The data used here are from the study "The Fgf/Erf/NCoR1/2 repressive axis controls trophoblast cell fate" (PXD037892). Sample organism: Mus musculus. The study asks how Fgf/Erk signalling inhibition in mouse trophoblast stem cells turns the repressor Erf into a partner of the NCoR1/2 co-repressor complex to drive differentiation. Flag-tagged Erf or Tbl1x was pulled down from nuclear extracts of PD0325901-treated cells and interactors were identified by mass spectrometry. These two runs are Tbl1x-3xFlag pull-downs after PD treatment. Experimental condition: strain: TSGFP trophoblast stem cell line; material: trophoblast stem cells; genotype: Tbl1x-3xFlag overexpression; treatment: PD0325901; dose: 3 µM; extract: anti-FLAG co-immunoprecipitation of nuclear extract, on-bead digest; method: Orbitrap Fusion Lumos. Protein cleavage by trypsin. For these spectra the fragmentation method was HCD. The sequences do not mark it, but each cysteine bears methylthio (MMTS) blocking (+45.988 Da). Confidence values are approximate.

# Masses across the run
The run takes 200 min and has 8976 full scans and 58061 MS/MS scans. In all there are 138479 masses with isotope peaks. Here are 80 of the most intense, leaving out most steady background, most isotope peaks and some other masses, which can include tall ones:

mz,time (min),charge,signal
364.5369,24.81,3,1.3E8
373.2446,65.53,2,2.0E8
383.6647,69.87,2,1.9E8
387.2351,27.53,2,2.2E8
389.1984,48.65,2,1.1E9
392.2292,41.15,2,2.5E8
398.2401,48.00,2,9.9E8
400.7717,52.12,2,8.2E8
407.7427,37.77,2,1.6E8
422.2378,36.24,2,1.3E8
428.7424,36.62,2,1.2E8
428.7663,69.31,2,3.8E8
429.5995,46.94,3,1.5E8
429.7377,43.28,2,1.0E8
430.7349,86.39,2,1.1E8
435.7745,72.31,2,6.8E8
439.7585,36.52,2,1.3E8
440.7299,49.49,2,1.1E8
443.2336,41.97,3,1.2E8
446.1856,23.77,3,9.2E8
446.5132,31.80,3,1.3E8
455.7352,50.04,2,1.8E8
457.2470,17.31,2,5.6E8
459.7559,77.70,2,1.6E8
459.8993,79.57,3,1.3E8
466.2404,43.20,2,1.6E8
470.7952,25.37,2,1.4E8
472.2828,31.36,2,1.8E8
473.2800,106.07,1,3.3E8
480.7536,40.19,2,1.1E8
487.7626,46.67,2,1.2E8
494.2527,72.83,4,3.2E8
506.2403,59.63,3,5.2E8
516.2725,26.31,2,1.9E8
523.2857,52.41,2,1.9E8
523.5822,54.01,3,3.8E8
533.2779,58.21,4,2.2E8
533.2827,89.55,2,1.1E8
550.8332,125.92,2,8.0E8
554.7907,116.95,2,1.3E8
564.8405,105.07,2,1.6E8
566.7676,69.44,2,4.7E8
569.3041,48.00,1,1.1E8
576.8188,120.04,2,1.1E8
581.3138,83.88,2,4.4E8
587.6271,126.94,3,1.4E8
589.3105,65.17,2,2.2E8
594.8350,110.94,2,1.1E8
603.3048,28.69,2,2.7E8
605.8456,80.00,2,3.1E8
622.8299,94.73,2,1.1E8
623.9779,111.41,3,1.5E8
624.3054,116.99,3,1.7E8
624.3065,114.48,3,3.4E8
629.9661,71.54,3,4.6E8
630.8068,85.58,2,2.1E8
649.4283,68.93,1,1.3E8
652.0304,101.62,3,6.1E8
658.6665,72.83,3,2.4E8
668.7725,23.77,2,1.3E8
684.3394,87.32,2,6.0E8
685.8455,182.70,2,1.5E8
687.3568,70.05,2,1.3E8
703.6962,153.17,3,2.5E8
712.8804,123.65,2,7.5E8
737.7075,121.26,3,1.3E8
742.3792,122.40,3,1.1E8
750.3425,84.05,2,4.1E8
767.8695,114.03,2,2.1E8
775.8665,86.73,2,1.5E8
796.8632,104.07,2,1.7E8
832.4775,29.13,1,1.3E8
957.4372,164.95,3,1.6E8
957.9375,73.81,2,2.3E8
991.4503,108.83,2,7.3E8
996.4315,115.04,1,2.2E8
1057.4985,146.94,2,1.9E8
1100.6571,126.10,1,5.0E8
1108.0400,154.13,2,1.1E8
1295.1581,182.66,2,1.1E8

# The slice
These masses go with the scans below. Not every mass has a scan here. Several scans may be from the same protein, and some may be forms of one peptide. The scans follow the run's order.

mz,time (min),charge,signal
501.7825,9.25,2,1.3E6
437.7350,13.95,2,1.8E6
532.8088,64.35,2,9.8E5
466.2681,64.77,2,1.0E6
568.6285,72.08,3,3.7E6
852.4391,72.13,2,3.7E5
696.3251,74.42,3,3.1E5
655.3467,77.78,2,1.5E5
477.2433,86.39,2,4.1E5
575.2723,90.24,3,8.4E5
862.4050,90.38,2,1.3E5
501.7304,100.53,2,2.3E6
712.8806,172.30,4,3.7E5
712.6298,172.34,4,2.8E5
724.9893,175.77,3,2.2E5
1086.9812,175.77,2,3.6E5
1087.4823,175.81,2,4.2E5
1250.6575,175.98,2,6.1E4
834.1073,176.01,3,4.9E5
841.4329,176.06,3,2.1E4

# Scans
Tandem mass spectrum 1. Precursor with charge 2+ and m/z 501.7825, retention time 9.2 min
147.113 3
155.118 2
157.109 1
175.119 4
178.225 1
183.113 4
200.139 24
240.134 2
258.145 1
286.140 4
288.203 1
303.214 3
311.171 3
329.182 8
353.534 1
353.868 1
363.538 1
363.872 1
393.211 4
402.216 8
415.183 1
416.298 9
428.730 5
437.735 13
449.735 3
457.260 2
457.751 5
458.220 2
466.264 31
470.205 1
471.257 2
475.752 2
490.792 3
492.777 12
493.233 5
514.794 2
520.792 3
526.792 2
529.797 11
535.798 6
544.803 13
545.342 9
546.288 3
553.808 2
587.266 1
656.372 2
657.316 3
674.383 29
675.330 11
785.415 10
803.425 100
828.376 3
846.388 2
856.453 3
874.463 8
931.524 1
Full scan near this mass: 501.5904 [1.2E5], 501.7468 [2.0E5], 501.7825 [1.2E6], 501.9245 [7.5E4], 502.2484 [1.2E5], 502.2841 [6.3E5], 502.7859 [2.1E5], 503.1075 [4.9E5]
Peaks accounted for: 147.113 y1 +K, 303.214 y2 +R, 416.298 y3 +L, 545.342 y4 +E, 674.383 y5 +E, 803.425 y6 +E, 402.216 y6²⁺, 931.524 y7 +K, 466.264 y7²⁺, 200.139 b2 +AK, 329.182 b3 +E, 458.220 b4 +E, 587.266 b5 +E, 856.453 b7 +LR, 428.730 b7²⁺, 656.372 y5-H2O, 785.415 y6-H2O, 393.211 y6-H2O²⁺, 457.260 y7-H2O²⁺, 457.751 y7-NH3²⁺, 183.113 b2-NH3, 311.171 b3-H2O, 492.777 precursor-H2O²⁺, 240.134 int KE-H2O, 258.145 int KE
Likeliest peptide: AKEEELRK [99%]

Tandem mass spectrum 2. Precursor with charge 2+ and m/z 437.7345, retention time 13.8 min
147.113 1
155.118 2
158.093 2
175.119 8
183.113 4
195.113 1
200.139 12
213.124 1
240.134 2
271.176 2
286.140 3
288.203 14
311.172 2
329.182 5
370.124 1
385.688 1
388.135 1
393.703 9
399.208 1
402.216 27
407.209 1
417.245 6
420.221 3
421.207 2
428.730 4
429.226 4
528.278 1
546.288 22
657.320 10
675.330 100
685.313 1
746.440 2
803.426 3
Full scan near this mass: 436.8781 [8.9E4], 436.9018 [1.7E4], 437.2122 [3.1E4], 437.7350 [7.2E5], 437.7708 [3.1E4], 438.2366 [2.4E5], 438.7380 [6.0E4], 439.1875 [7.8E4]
Against scan 1, the neutral mass is about 128.10 Da lighter. Recurring here: scan 1's b2 and b3. Shifted by that mass: scan 1's y2 to 175.119 (y1 here), y3 to 288.203 (y2 here), y4 to 417.245 (y3 here), y5 to 546.288 (y4 here), y6 to 675.330 (y5 here).
Peaks accounted for: 175.119 y1 +R, 288.203 y2 +L, 417.245 y3 +E, 546.288 y4 +E, 675.330 y5 +E, 803.426 y6 +K, 402.216 y6²⁺, 200.139 b2 +AK, 329.182 b3 +E, 158.093 y1-NH3, 271.176 y2-NH3, 528.278 y4-H2O, 657.320 y5-H2O, 393.703 y6-NH3²⁺, 183.113 b2-NH3, 311.172 b3-H2O, 428.730 precursor-H2O²⁺, 429.226 precursor-NH3²⁺, 370.124 int EEE-H2O, 388.135 int EEE
Likeliest peptide: AKEEELR [99%]

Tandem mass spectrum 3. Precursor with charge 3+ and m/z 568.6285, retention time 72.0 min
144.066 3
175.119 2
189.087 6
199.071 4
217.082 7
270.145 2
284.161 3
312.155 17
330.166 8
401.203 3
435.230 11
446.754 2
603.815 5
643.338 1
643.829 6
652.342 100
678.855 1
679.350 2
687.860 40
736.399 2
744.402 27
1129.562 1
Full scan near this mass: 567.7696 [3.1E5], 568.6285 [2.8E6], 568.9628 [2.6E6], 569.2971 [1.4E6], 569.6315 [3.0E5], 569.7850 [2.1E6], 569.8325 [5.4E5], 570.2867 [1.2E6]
Peaks accounted for: 175.119 y1 +R, 736.399 y6, 446.754 y7²⁺ +R, 603.815 y10²⁺ +GQE, 652.342 y11²⁺ +P, 687.860 y12²⁺ +A, 744.402 y13²⁺ +L, 217.082 b2 +DT, 330.166 b3 +L, 401.203 b4 +A, 643.338 y11-H2O²⁺, 643.829 y11-NH3²⁺, 678.855 y12-H2O²⁺, 679.350 y12-NH3²⁺, 199.071 b2-H2O, 312.155 b3-H2O, 189.087 a2
Likeliest peptide: DTLAPGQERPYSTIR [99%]

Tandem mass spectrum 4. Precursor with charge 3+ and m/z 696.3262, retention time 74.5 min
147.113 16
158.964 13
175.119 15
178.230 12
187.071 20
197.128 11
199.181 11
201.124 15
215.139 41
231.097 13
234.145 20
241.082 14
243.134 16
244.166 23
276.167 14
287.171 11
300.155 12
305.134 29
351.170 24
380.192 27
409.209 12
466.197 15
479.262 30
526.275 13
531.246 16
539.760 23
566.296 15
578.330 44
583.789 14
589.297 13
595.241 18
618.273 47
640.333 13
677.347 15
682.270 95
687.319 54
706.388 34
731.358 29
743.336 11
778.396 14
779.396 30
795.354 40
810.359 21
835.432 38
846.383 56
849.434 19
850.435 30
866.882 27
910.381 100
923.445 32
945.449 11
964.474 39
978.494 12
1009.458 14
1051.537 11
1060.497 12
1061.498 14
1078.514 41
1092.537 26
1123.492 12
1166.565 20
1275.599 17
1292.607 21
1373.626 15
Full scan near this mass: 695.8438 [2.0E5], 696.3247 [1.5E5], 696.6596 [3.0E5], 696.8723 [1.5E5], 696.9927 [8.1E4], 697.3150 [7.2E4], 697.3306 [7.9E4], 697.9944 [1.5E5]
Peaks accounted for: 147.113 y1 +K, 351.170 y3 +GM[Oxidation], 466.197 y4 +D, 595.241 y5 +E, 682.270 y6 +S, 795.354 y7 +I, 910.381 y8 +D, 1009.458 y9 +V, 1123.492 y10 +N, 243.134 b2 +LE, 380.192 b3 +H, 479.262 b4 +V, 578.330 b5 +V, 706.388 b6 +Q, 835.432 b7 +E, 964.474 b8 +E, 1078.514 b9 +N, 539.760 b9²⁺, 589.297 b10²⁺ +V, 1292.607 b11 +D, 287.171 y3-CH4SO, 618.273 y6-CH4SO, 731.358 y7-CH4SO, 846.383 y8-CH4SO, 945.449 y9-CH4SO, 1060.497 b9-H2O, 1061.498 b9-NH3, 531.246 b9-NH3²⁺, 215.139 a2, 201.124 int IS
Likeliest peptide: LEHVVQEENVDISEDGM[Oxidation]K [99%]

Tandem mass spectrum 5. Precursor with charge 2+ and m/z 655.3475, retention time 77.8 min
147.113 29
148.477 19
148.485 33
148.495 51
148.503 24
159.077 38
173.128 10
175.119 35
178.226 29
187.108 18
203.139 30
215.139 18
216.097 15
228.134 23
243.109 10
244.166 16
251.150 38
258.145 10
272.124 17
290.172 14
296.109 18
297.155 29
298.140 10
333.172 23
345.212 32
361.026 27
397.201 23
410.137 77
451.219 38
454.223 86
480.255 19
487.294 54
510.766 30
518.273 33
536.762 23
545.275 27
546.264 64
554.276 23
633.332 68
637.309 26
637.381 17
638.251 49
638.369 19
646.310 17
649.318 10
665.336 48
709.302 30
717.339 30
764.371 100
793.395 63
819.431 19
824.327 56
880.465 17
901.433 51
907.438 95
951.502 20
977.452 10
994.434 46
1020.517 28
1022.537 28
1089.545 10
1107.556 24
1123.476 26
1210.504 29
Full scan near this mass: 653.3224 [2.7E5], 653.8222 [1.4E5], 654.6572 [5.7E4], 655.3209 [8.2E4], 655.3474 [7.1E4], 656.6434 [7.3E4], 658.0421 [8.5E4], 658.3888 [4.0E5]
Peaks accounted for: 203.139 y2 +AL, 290.172 y3 +S, 251.150 b2 +LH, 480.255 b5 +GTA, 665.336 b8 +GGA, 333.172 b8²⁺, 793.395 b9 +Q, 397.201 b9²⁺, 907.438 b10 +N, 454.223 b10²⁺, 1020.517 b11 +L, 510.766 b11²⁺, 1107.556 b12 +S, 554.276 b12²⁺, 1089.545 b12-H2O, 545.275 b12-H2O²⁺
Likeliest peptide: LHGTAGGAQNLSAL [99%]

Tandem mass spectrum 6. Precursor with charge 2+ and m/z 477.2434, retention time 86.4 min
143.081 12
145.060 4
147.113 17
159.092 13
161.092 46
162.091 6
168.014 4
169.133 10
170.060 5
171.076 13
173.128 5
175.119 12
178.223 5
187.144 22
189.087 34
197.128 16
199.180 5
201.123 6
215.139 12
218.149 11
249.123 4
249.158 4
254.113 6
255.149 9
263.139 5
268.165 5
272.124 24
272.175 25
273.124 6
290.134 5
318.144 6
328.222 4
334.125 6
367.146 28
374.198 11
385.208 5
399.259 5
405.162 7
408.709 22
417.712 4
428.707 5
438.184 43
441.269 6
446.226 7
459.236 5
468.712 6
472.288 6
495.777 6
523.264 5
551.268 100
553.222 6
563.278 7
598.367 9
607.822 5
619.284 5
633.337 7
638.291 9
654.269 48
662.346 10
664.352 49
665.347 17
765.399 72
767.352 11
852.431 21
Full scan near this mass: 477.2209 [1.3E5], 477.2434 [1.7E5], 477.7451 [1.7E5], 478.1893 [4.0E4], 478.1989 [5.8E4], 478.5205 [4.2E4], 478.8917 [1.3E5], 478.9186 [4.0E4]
Peaks accounted for: 147.113 y1 +K, 218.149 y2 +A, 367.146 y3 +C, 438.184 y4 +A, 551.268 y5 +L, 664.352 y6 +I, 765.399 y7 +T, 852.431 y8 +S, 189.087 b2 +TS, 290.134 b3 +T, 201.123 y2-NH3, 374.198 y7-H2O²⁺, 417.712 y8-H2O²⁺, 171.076 b2-H2O, 272.124 b3-H2O, 385.208 b4-H2O, 161.092 a2, 187.144 int TI-CO, 197.128 int TI-H2O, 215.139 int TI, 328.222 int TIL, 334.125 int LAC, 399.259 int TILA, 405.162 int LACA
Likeliest peptide: TSTILACAK [99%]

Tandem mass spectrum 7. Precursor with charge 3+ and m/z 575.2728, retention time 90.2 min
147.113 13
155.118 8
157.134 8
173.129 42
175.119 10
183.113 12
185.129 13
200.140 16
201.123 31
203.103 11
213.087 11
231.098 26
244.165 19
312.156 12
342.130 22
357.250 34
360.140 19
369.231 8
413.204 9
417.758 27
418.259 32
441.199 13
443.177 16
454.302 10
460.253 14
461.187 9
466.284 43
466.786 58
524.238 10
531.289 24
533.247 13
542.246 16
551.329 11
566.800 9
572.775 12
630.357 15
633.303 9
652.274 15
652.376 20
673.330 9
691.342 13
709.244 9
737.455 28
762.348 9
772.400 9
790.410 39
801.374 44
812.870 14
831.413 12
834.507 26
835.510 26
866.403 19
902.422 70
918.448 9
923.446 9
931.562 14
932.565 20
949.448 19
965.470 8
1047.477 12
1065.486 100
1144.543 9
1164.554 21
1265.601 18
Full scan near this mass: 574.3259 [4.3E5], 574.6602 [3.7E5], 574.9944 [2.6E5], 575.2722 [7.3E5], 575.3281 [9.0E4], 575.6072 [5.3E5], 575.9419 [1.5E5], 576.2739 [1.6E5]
Peaks accounted for: 147.113 y1 +K, 357.250 y3 +PL, 551.329 y5 +GH, 652.376 y6 +T, 801.374 y7 +C, 902.422 y8 +T, 1065.486 y9 +Y, 533.247 y9²⁺, 1164.554 y10 +V, 1265.601 y11 +T, 633.303 y11²⁺, 762.348 y13²⁺ +EE, 812.870 y14²⁺ +T, 201.123 b2 +VT, 1047.477 y9-H2O, 524.238 y9-H2O²⁺, 183.113 b2-H2O, 312.156 b3-H2O, 441.199 b4-H2O, 542.246 b5-H2O, 173.129 a2, 203.103 int TE-CO, 213.087 int TE-H2O, 231.098 int TE, 342.130 int TEE-H2O, 360.140 int TEE, 461.187 int TEET
Likeliest peptide: VTEETVYTCTGHPLK [99%]
Likely interfering peptide: KAGPYSSVPPPSVPLPK (3+), giving 200.140 b2, 244.165 y2, 454.302 y4, 691.342 b7, 737.455 y7, 790.410 b8, 834.507 y8, 931.562 y9

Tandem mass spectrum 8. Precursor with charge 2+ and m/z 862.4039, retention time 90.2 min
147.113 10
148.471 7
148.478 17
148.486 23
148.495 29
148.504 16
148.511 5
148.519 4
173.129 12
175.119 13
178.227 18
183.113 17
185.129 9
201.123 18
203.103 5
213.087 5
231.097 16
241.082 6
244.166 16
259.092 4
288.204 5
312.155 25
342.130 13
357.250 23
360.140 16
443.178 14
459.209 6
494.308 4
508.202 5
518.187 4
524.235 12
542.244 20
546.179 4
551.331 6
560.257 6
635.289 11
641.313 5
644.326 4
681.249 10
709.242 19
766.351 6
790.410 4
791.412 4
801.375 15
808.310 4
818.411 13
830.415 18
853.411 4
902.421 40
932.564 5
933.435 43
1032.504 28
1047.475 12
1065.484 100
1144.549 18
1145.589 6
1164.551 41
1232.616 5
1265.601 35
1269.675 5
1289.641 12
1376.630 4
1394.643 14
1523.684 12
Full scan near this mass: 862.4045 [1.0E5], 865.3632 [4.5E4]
Same neutral mass as scan 7, at another charge and at about the same time. Recurring here: scan 7's y1, y3, y5, y7, y8, y9, y10 and y11.
Peaks accounted for: 147.113 y1 +K, 357.250 y3 +PL, 494.308 y4 +H, 551.331 y5 +G, 801.375 y7 +CT, 902.421 y8 +T, 1065.484 y9 +Y, 1164.551 y10 +V, 1265.601 y11 +T, 1394.643 y12 +E, 1523.684 y13 +E, 201.123 b2 +VT, 459.209 b4 +EE, 560.257 b5 +T, 1047.475 y9-H2O, 524.235 y9-H2O²⁺, 1376.630 y12-H2O, 183.113 b2-H2O, 312.155 b3-H2O, 542.244 b5-H2O, 641.313 b6-H2O, 173.129 a2, 203.103 int TE-CO, 213.087 int TE-H2O, 231.097 int TE, 241.082 int EE-H2O, 259.092 int EE, 342.130 int TEE-H2O, 360.140 int TEE
Likeliest peptide: VTEETVYTCTGHPLK [99%]

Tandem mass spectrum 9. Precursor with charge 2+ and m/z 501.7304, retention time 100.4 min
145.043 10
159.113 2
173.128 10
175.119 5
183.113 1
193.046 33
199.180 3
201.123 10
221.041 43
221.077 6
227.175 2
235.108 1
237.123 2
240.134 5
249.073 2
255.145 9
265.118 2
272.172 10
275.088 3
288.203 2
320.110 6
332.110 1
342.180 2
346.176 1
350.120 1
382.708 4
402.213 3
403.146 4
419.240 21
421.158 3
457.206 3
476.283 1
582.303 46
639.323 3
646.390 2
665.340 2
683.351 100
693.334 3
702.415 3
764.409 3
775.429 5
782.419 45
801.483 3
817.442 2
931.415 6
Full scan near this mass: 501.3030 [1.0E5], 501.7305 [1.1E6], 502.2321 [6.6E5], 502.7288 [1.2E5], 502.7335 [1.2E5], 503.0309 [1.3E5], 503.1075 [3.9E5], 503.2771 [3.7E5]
Peaks accounted for: 175.119 y1 +R, 272.172 y2 +P, 419.240 y3 +F, 582.303 y4 +Y, 683.351 y5 +T, 342.180 y5²⁺, 782.419 y6 +V, 931.415 y7 +C, 221.041 b2 +AC, 320.110 b3 +V, 421.158 b4 +T, 255.145 y2-NH3, 402.213 y3-NH3, 665.340 y5-H2O, 764.409 y6-H2O, 382.708 y6-H2O²⁺, 457.206 y7-H2O²⁺, 403.146 b4-H2O, 193.046 a2, 173.128 int VT-CO, 183.113 int VT-H2O, 201.123 int VT, 221.077 int CV-CO, 237.123 int TY-CO, 249.073 int CV, 265.118 int TY, 332.110 int CVT-H2O, 350.120 int CVT
Likeliest peptide: ACVTYFPR [99%]

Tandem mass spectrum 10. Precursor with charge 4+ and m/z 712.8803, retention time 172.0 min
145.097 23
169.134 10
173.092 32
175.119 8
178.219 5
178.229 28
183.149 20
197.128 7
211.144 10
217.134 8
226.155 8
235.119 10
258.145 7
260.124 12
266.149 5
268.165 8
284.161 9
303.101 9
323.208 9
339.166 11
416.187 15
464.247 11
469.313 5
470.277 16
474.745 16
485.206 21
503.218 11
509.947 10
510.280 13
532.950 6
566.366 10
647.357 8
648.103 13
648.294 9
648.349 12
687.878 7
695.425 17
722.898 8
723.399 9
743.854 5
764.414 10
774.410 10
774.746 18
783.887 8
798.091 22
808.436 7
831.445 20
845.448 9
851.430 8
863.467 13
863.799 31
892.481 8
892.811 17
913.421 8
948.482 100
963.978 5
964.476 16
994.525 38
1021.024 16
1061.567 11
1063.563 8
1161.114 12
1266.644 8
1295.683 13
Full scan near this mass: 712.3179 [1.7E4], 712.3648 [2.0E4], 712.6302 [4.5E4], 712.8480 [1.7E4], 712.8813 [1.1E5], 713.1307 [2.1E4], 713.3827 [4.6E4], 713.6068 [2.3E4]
Peaks accounted for: 175.119 y1 +R, 851.430 y7, 948.482 y8 +P, 474.745 y8²⁺, 1061.567 y9 +L, 1295.683 y11 +PH, 994.525 y17²⁺, 1161.114 y20²⁺ +PVH, 774.410 y20³⁺, 798.091 y21³⁺ +A, 863.467 y23³⁺ +PV, 892.481 y24³⁺ +S, 173.092 b2 +TA, 260.124 b3 +S, 723.399 b8, 339.166 b4-H2O, 145.097 a2, 169.134 int PV-CO, 183.149 int PI-CO, 197.128 int PV, 211.144 int PI, 235.119 int HP, 266.149 int SPV-H2O, 268.165 int PVA, 284.161 int SPV, 774.746 y20³⁺ isotope, 863.799 y23³⁺ isotope, 892.811 y24³⁺ isotope
Likeliest peptide: TASPVAPVHPPIQWAPHLPGLMCLLR via the M+1 peak [90%]

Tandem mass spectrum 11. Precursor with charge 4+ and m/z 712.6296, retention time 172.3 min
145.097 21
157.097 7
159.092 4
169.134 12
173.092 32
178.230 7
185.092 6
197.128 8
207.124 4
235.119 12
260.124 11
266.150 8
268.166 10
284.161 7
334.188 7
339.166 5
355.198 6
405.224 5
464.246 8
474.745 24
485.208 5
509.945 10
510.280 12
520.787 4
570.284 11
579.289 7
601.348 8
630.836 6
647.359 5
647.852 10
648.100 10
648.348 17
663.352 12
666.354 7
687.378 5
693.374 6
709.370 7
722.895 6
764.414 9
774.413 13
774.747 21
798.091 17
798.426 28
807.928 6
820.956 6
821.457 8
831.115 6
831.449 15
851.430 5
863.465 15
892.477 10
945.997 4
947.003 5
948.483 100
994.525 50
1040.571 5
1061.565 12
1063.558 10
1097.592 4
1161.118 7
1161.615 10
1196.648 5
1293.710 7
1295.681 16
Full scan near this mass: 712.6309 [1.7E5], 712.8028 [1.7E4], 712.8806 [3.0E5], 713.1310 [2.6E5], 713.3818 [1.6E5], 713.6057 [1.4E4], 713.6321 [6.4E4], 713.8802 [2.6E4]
Peaks accounted for: 851.430 y7, 948.483 y8 +P, 474.745 y8²⁺, 1061.565 y9 +L, 1295.681 y11 +PH, 945.997 y16²⁺, 994.525 y17²⁺ +P, 663.352 y17³⁺, 1161.118 y20²⁺ +PVH, 774.413 y20³⁺, 798.091 y21³⁺ +A, 831.115 y22³⁺ +V, 863.465 y23³⁺ +P, 647.852 y23⁴⁺, 892.477 y24³⁺ +S, 173.092 b2 +TA, 260.124 b3 +S, 339.166 b4-H2O, 145.097 a2, 157.097 int SP-CO, 169.134 int PV-CO, 185.092 int SP, 197.128 int PV, 207.124 int HP-CO, 235.119 int HP, 266.150 int SPV-H2O, 268.166 int PVA, 284.161 int SPV, 334.188 int PVH, 355.198 int ASPV, 405.224 int APVH, 601.348 int PVAPVH, 693.374 int PPIQWA, 159.092 immonium W, 648.100 y23⁴⁺ isotope, 648.348 y23⁴⁺ 2nd isotope, 774.747 y20³⁺ isotope, 798.426 y21³⁺ isotope, 831.449 y22³⁺ isotope, 1161.615 y20²⁺ isotope
Likeliest peptide: TASPVAPVHPPIQWAPHLPGLMCLLR [90%]

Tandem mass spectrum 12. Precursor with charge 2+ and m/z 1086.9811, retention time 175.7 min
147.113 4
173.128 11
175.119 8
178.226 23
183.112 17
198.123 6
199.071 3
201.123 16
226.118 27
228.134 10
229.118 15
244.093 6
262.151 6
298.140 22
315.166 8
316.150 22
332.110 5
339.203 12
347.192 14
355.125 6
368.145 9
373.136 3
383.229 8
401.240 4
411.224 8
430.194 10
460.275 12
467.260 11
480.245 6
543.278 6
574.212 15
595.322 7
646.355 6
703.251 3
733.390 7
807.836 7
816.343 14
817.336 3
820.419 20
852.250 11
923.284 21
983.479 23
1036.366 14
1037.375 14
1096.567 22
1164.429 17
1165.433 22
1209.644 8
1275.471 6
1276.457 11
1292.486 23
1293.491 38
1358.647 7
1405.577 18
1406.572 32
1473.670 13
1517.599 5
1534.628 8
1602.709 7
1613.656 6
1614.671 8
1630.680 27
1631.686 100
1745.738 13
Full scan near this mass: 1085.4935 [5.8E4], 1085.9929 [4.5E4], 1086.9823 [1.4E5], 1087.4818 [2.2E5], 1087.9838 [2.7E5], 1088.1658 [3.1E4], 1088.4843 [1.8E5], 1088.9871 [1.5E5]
Peaks accounted for: 175.119 y1 +R, 262.151 y2 +S, 574.212 y4 +CY, 703.251 y5 +E, 852.250 y6 +C, 923.284 y7 +A, 1036.366 y8 +L, 1164.429 y9 +Q, 1292.486 y10 +Q, 1405.577 y11 +L, 1630.680 y13 +PQ, 229.118 b2 +LD, 316.150 b3 +S, 543.278 b5 +LN, 1275.471 y10-NH3, 1613.656 y13-NH3, 298.140 b3-H2O, 411.224 b4-H2O, 201.123 a2, 315.166 int SLN, 339.203 int PQL, 430.194 int DSLN, 467.260 int PQLQ, 595.322 int PQLQQ, 1037.375 y8 isotope, 1165.433 y9 isotope, 1614.671 y13-NH3 isotope
Likeliest peptide: LDSLNPQLQQLACECYSR [99%]

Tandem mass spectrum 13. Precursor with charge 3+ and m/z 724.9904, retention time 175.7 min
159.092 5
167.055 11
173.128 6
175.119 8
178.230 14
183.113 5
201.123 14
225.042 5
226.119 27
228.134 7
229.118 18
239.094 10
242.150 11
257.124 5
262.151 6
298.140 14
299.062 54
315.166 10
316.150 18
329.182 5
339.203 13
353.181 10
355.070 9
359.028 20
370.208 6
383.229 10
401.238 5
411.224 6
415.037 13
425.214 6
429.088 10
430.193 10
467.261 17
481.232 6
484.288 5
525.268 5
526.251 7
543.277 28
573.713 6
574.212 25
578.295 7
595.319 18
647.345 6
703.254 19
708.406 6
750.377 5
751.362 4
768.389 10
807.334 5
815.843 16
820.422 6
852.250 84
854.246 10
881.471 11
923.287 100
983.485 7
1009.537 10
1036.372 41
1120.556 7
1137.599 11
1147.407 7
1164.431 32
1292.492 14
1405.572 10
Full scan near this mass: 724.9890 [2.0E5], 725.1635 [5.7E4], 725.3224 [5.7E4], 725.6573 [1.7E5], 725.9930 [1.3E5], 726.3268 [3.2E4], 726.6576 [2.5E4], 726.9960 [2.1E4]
The same neutral mass as scan 12, at another charge and at about the same time. Recurring here: scan 12's y4, y5, y6, y7, y8, y9, y10 and y11.
Peaks accounted for: 175.119 y1 +R, 262.151 y2 +S, 425.214 y3 +Y, 574.212 y4 +C, 703.254 y5 +E, 852.250 y6 +C, 923.287 y7 +A, 1036.372 y8 +L, 1164.431 y9 +Q, 1292.492 y10 +Q, 1405.572 y11 +L, 815.843 y13²⁺ +PQ, 229.118 b2 +LD, 316.150 b3 +S, 543.277 b5 +LN, 768.389 b7 +PQ, 881.471 b8 +L, 1009.537 b9 +Q, 1137.599 b10 +Q, 1147.407 y9-NH3, 573.713 y9-H2O²⁺, 807.334 y13-NH3²⁺, 298.140 b3-H2O, 411.224 b4-H2O, 525.268 b5-H2O, 526.251 b5-NH3, 750.377 b7-H2O, 751.362 b7-NH3, 1120.556 b10-NH3, 201.123 a2, 226.119 int PQ, 228.134 int LN, 242.150 int QL, 257.124 int QQ, 315.166 int SLN, 339.203 int PQL, 370.208 int QLQ, 430.193 int DSLN, 467.261 int PQLQ, 595.319 int PQLQQ, 708.406 int PQLQQL
Likeliest peptide: LDSLNPQLQQLACECYSR [99%]

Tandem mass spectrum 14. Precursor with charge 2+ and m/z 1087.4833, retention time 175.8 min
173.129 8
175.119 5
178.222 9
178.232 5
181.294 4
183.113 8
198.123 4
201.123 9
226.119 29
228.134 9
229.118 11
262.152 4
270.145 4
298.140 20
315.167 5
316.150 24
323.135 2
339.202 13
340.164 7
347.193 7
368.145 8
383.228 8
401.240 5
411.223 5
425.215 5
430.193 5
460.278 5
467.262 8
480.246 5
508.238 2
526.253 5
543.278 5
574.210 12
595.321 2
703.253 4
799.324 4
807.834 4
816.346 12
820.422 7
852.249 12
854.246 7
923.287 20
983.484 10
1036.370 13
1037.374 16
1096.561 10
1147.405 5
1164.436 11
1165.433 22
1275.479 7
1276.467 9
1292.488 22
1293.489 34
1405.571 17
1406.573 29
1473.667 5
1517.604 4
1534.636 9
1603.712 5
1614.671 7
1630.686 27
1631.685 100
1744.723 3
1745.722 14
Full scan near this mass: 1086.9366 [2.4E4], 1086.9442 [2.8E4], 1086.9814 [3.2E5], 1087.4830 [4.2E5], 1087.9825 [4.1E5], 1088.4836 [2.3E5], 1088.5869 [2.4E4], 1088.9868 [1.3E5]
Peaks accounted for: 175.119 y1 +R, 262.152 y2 +S, 425.215 y3 +Y, 574.210 y4 +C, 703.253 y5 +E, 852.249 y6 +C, 923.287 y7 +A, 1036.370 y8 +L, 1164.436 y9 +Q, 1292.488 y10 +Q, 1405.571 y11 +L, 1630.686 y13 +PQ, 1744.723 y14 +N, 229.118 b2 +LD, 316.150 b3 +S, 543.278 b5 +LN, 1147.405 y9-NH3, 298.140 b3-H2O, 411.223 b4-H2O, 526.253 b5-NH3, 201.123 a2, 315.167 int SLN, 339.202 int PQL, 340.164 int NPQ, 430.193 int DSLN, 467.262 int PQLQ, 595.321 int PQLQQ, 1037.374 y8 isotope, 1165.433 y9 isotope, 1293.489 y10 isotope, 1406.573 y11 isotope, 1631.685 y13 isotope, 1745.722 y14 isotope
Likeliest peptide: LDSLNPQLQQLACECYSR via the M+1 peak [98%]

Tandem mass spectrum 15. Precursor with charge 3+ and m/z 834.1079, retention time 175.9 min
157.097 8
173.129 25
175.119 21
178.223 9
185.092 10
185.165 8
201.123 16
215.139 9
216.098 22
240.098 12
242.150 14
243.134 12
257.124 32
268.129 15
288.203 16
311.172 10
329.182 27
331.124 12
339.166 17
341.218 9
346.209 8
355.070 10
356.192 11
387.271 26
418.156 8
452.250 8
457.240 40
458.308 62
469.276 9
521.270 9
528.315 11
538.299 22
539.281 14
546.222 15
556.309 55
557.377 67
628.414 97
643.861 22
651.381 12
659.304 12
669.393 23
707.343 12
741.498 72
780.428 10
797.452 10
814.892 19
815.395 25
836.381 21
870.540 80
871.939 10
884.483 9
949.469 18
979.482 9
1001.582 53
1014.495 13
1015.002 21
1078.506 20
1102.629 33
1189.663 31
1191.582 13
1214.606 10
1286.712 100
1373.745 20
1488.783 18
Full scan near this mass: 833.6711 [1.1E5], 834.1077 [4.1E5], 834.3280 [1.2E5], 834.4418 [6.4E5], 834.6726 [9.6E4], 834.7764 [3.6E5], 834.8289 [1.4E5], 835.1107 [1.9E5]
Peaks accounted for: 175.119 y1 +R, 288.203 y2 +L, 387.271 y3 +V, 458.308 y4 +A, 557.377 y5 +V, 628.414 y6 +A, 741.498 y7 +L, 870.540 y8 +E, 1001.582 y9 +M, 1102.629 y10 +T, 1189.663 y11 +S, 1286.712 y12 +P, 643.861 y12²⁺, 1373.745 y13 +S, 1488.783 y14 +D, 201.123 b2 +SI, 329.182 b3 +Q, 457.240 b4 +Q, 556.309 b5 +V, 669.393 b6 +L, 797.452 b7 +Q, 884.483 b8 +S, 1214.606 b11 +QDS, 311.172 b3-H2O, 538.299 b5-H2O, 539.281 b5-NH3, 651.381 b6-H2O, 780.428 b7-NH3, 173.129 a2, 528.315 a5, 157.097 int SP-CO, 185.092 int SP, 215.139 int EL-CO, 216.098 int QS, 242.150 int IQ, 243.134 int EL, 257.124 int QQ, 331.124 int SQD, 341.218 int QVL, 356.192 int QQV, 418.156 int SQDS, 469.276 int IQQV, 546.222 int PSTME, 659.304 int PSTMEL
Likeliest peptide: SIQQVLQSQDSPSTMELAVAVLR [99%]

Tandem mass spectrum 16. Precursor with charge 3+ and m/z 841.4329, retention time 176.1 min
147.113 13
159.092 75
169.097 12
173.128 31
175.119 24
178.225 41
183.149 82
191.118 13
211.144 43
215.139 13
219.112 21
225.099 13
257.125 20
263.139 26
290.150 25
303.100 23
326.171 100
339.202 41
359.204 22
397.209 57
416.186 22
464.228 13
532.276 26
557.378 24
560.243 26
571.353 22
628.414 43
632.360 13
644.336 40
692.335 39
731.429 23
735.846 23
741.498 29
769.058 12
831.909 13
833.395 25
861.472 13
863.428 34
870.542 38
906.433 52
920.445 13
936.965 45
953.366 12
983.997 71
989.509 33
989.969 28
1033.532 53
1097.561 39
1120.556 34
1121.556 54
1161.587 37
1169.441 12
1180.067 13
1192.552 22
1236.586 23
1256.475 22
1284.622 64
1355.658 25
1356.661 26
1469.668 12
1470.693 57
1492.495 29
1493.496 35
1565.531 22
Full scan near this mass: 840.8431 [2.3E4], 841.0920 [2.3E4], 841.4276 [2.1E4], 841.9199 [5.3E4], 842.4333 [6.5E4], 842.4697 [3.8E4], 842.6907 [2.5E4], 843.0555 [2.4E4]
Compared with scan 15, the neutral mass is about 21.98 Da heavier. Recurring here: that scan's y1, y5, y6, y7 and y8. Shifted by that mass: scan 15's b11 to 1236.586.
Peaks accounted for: 175.119 y1 +R, 557.378 y5, 628.414 y6 +A, 741.498 y7 +L, 870.542 y8 +E, 863.428 y16²⁺, 983.997 y18²⁺ +LQ, 1033.532 y19²⁺ +V, 1097.561 y20²⁺ +Q, 1161.587 y21²⁺ +Q, 1236.586 b11, 173.128 a2
Likeliest peptide: SIQQVLQSQDSPSTMELAVAVLR, carrying a sodium ion in place of a proton (+21.982 Da) at an undetermined site [90%]

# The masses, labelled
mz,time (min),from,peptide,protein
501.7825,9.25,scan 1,AKEEELRK,Khdrbs1 (or a close relative)
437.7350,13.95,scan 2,AKEEELR,Khdrbs1 (or a close relative)
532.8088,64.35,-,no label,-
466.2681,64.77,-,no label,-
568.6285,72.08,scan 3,DTLAPGQERPYSTIR,Pelp1
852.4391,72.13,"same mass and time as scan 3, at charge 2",DTLAPGQERPYSTIR,Pelp1
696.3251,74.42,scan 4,LEHVVQEENVDISEDGM[Oxidation]K,Rfc5
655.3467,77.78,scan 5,LHGTAGGAQNLSAL,Pelp1
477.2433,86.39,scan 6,TSTILACAK,Rfc5
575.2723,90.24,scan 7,VTEETVYTCTGHPLK,Rfc5
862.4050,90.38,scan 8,VTEETVYTCTGHPLK,Rfc5
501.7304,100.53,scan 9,ACVTYFPR,Pelp1
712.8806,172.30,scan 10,TASPVAPVHPPIQWAPHLPGLMCLLR via the M+1 peak,Pelp1
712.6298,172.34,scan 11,TASPVAPVHPPIQWAPHLPGLMCLLR,Pelp1
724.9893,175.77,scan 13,LDSLNPQLQQLACECYSR,Pelp1
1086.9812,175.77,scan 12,LDSLNPQLQQLACECYSR,Pelp1
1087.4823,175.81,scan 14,LDSLNPQLQQLACECYSR via the M+1 peak,Pelp1
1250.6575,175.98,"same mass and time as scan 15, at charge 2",SIQQVLQSQDSPSTMELAVAVLR,Pelp1
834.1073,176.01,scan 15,SIQQVLQSQDSPSTMELAVAVLR,Pelp1
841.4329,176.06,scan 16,SIQQVLQSQDSPSTMELAVAVLR + a sodium ion in place of a proton (+21.982 Da) (site open),Pelp1

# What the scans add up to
- Scans 1 and 2: 2 peptides of KH domain-containing, RNA-binding, signal transduction-associated protein 1 (Khdrbs1, Q60749). These scans cover residues 207-214 of its 443 residues. Each could also come from a close relative.
- Scans 3, 5, 9, 10, 11, 12, 13, 14, 15 and 16: 6 peptides of Proline-, glutamic acid- and leucine-rich protein 1 (Pelp1, Q9DBD5). These scans cover residues 49-88, 134-156, 201-208, 225-242 and 415-429 of its 1123 residues.
- Scans 4, 6, 7 and 8: 3 peptides of Replication factor C subunit 5 (Rfc5, Q9D0F6). These scans cover residues 66-74, 185-202 and 229-243 of its 339 residues.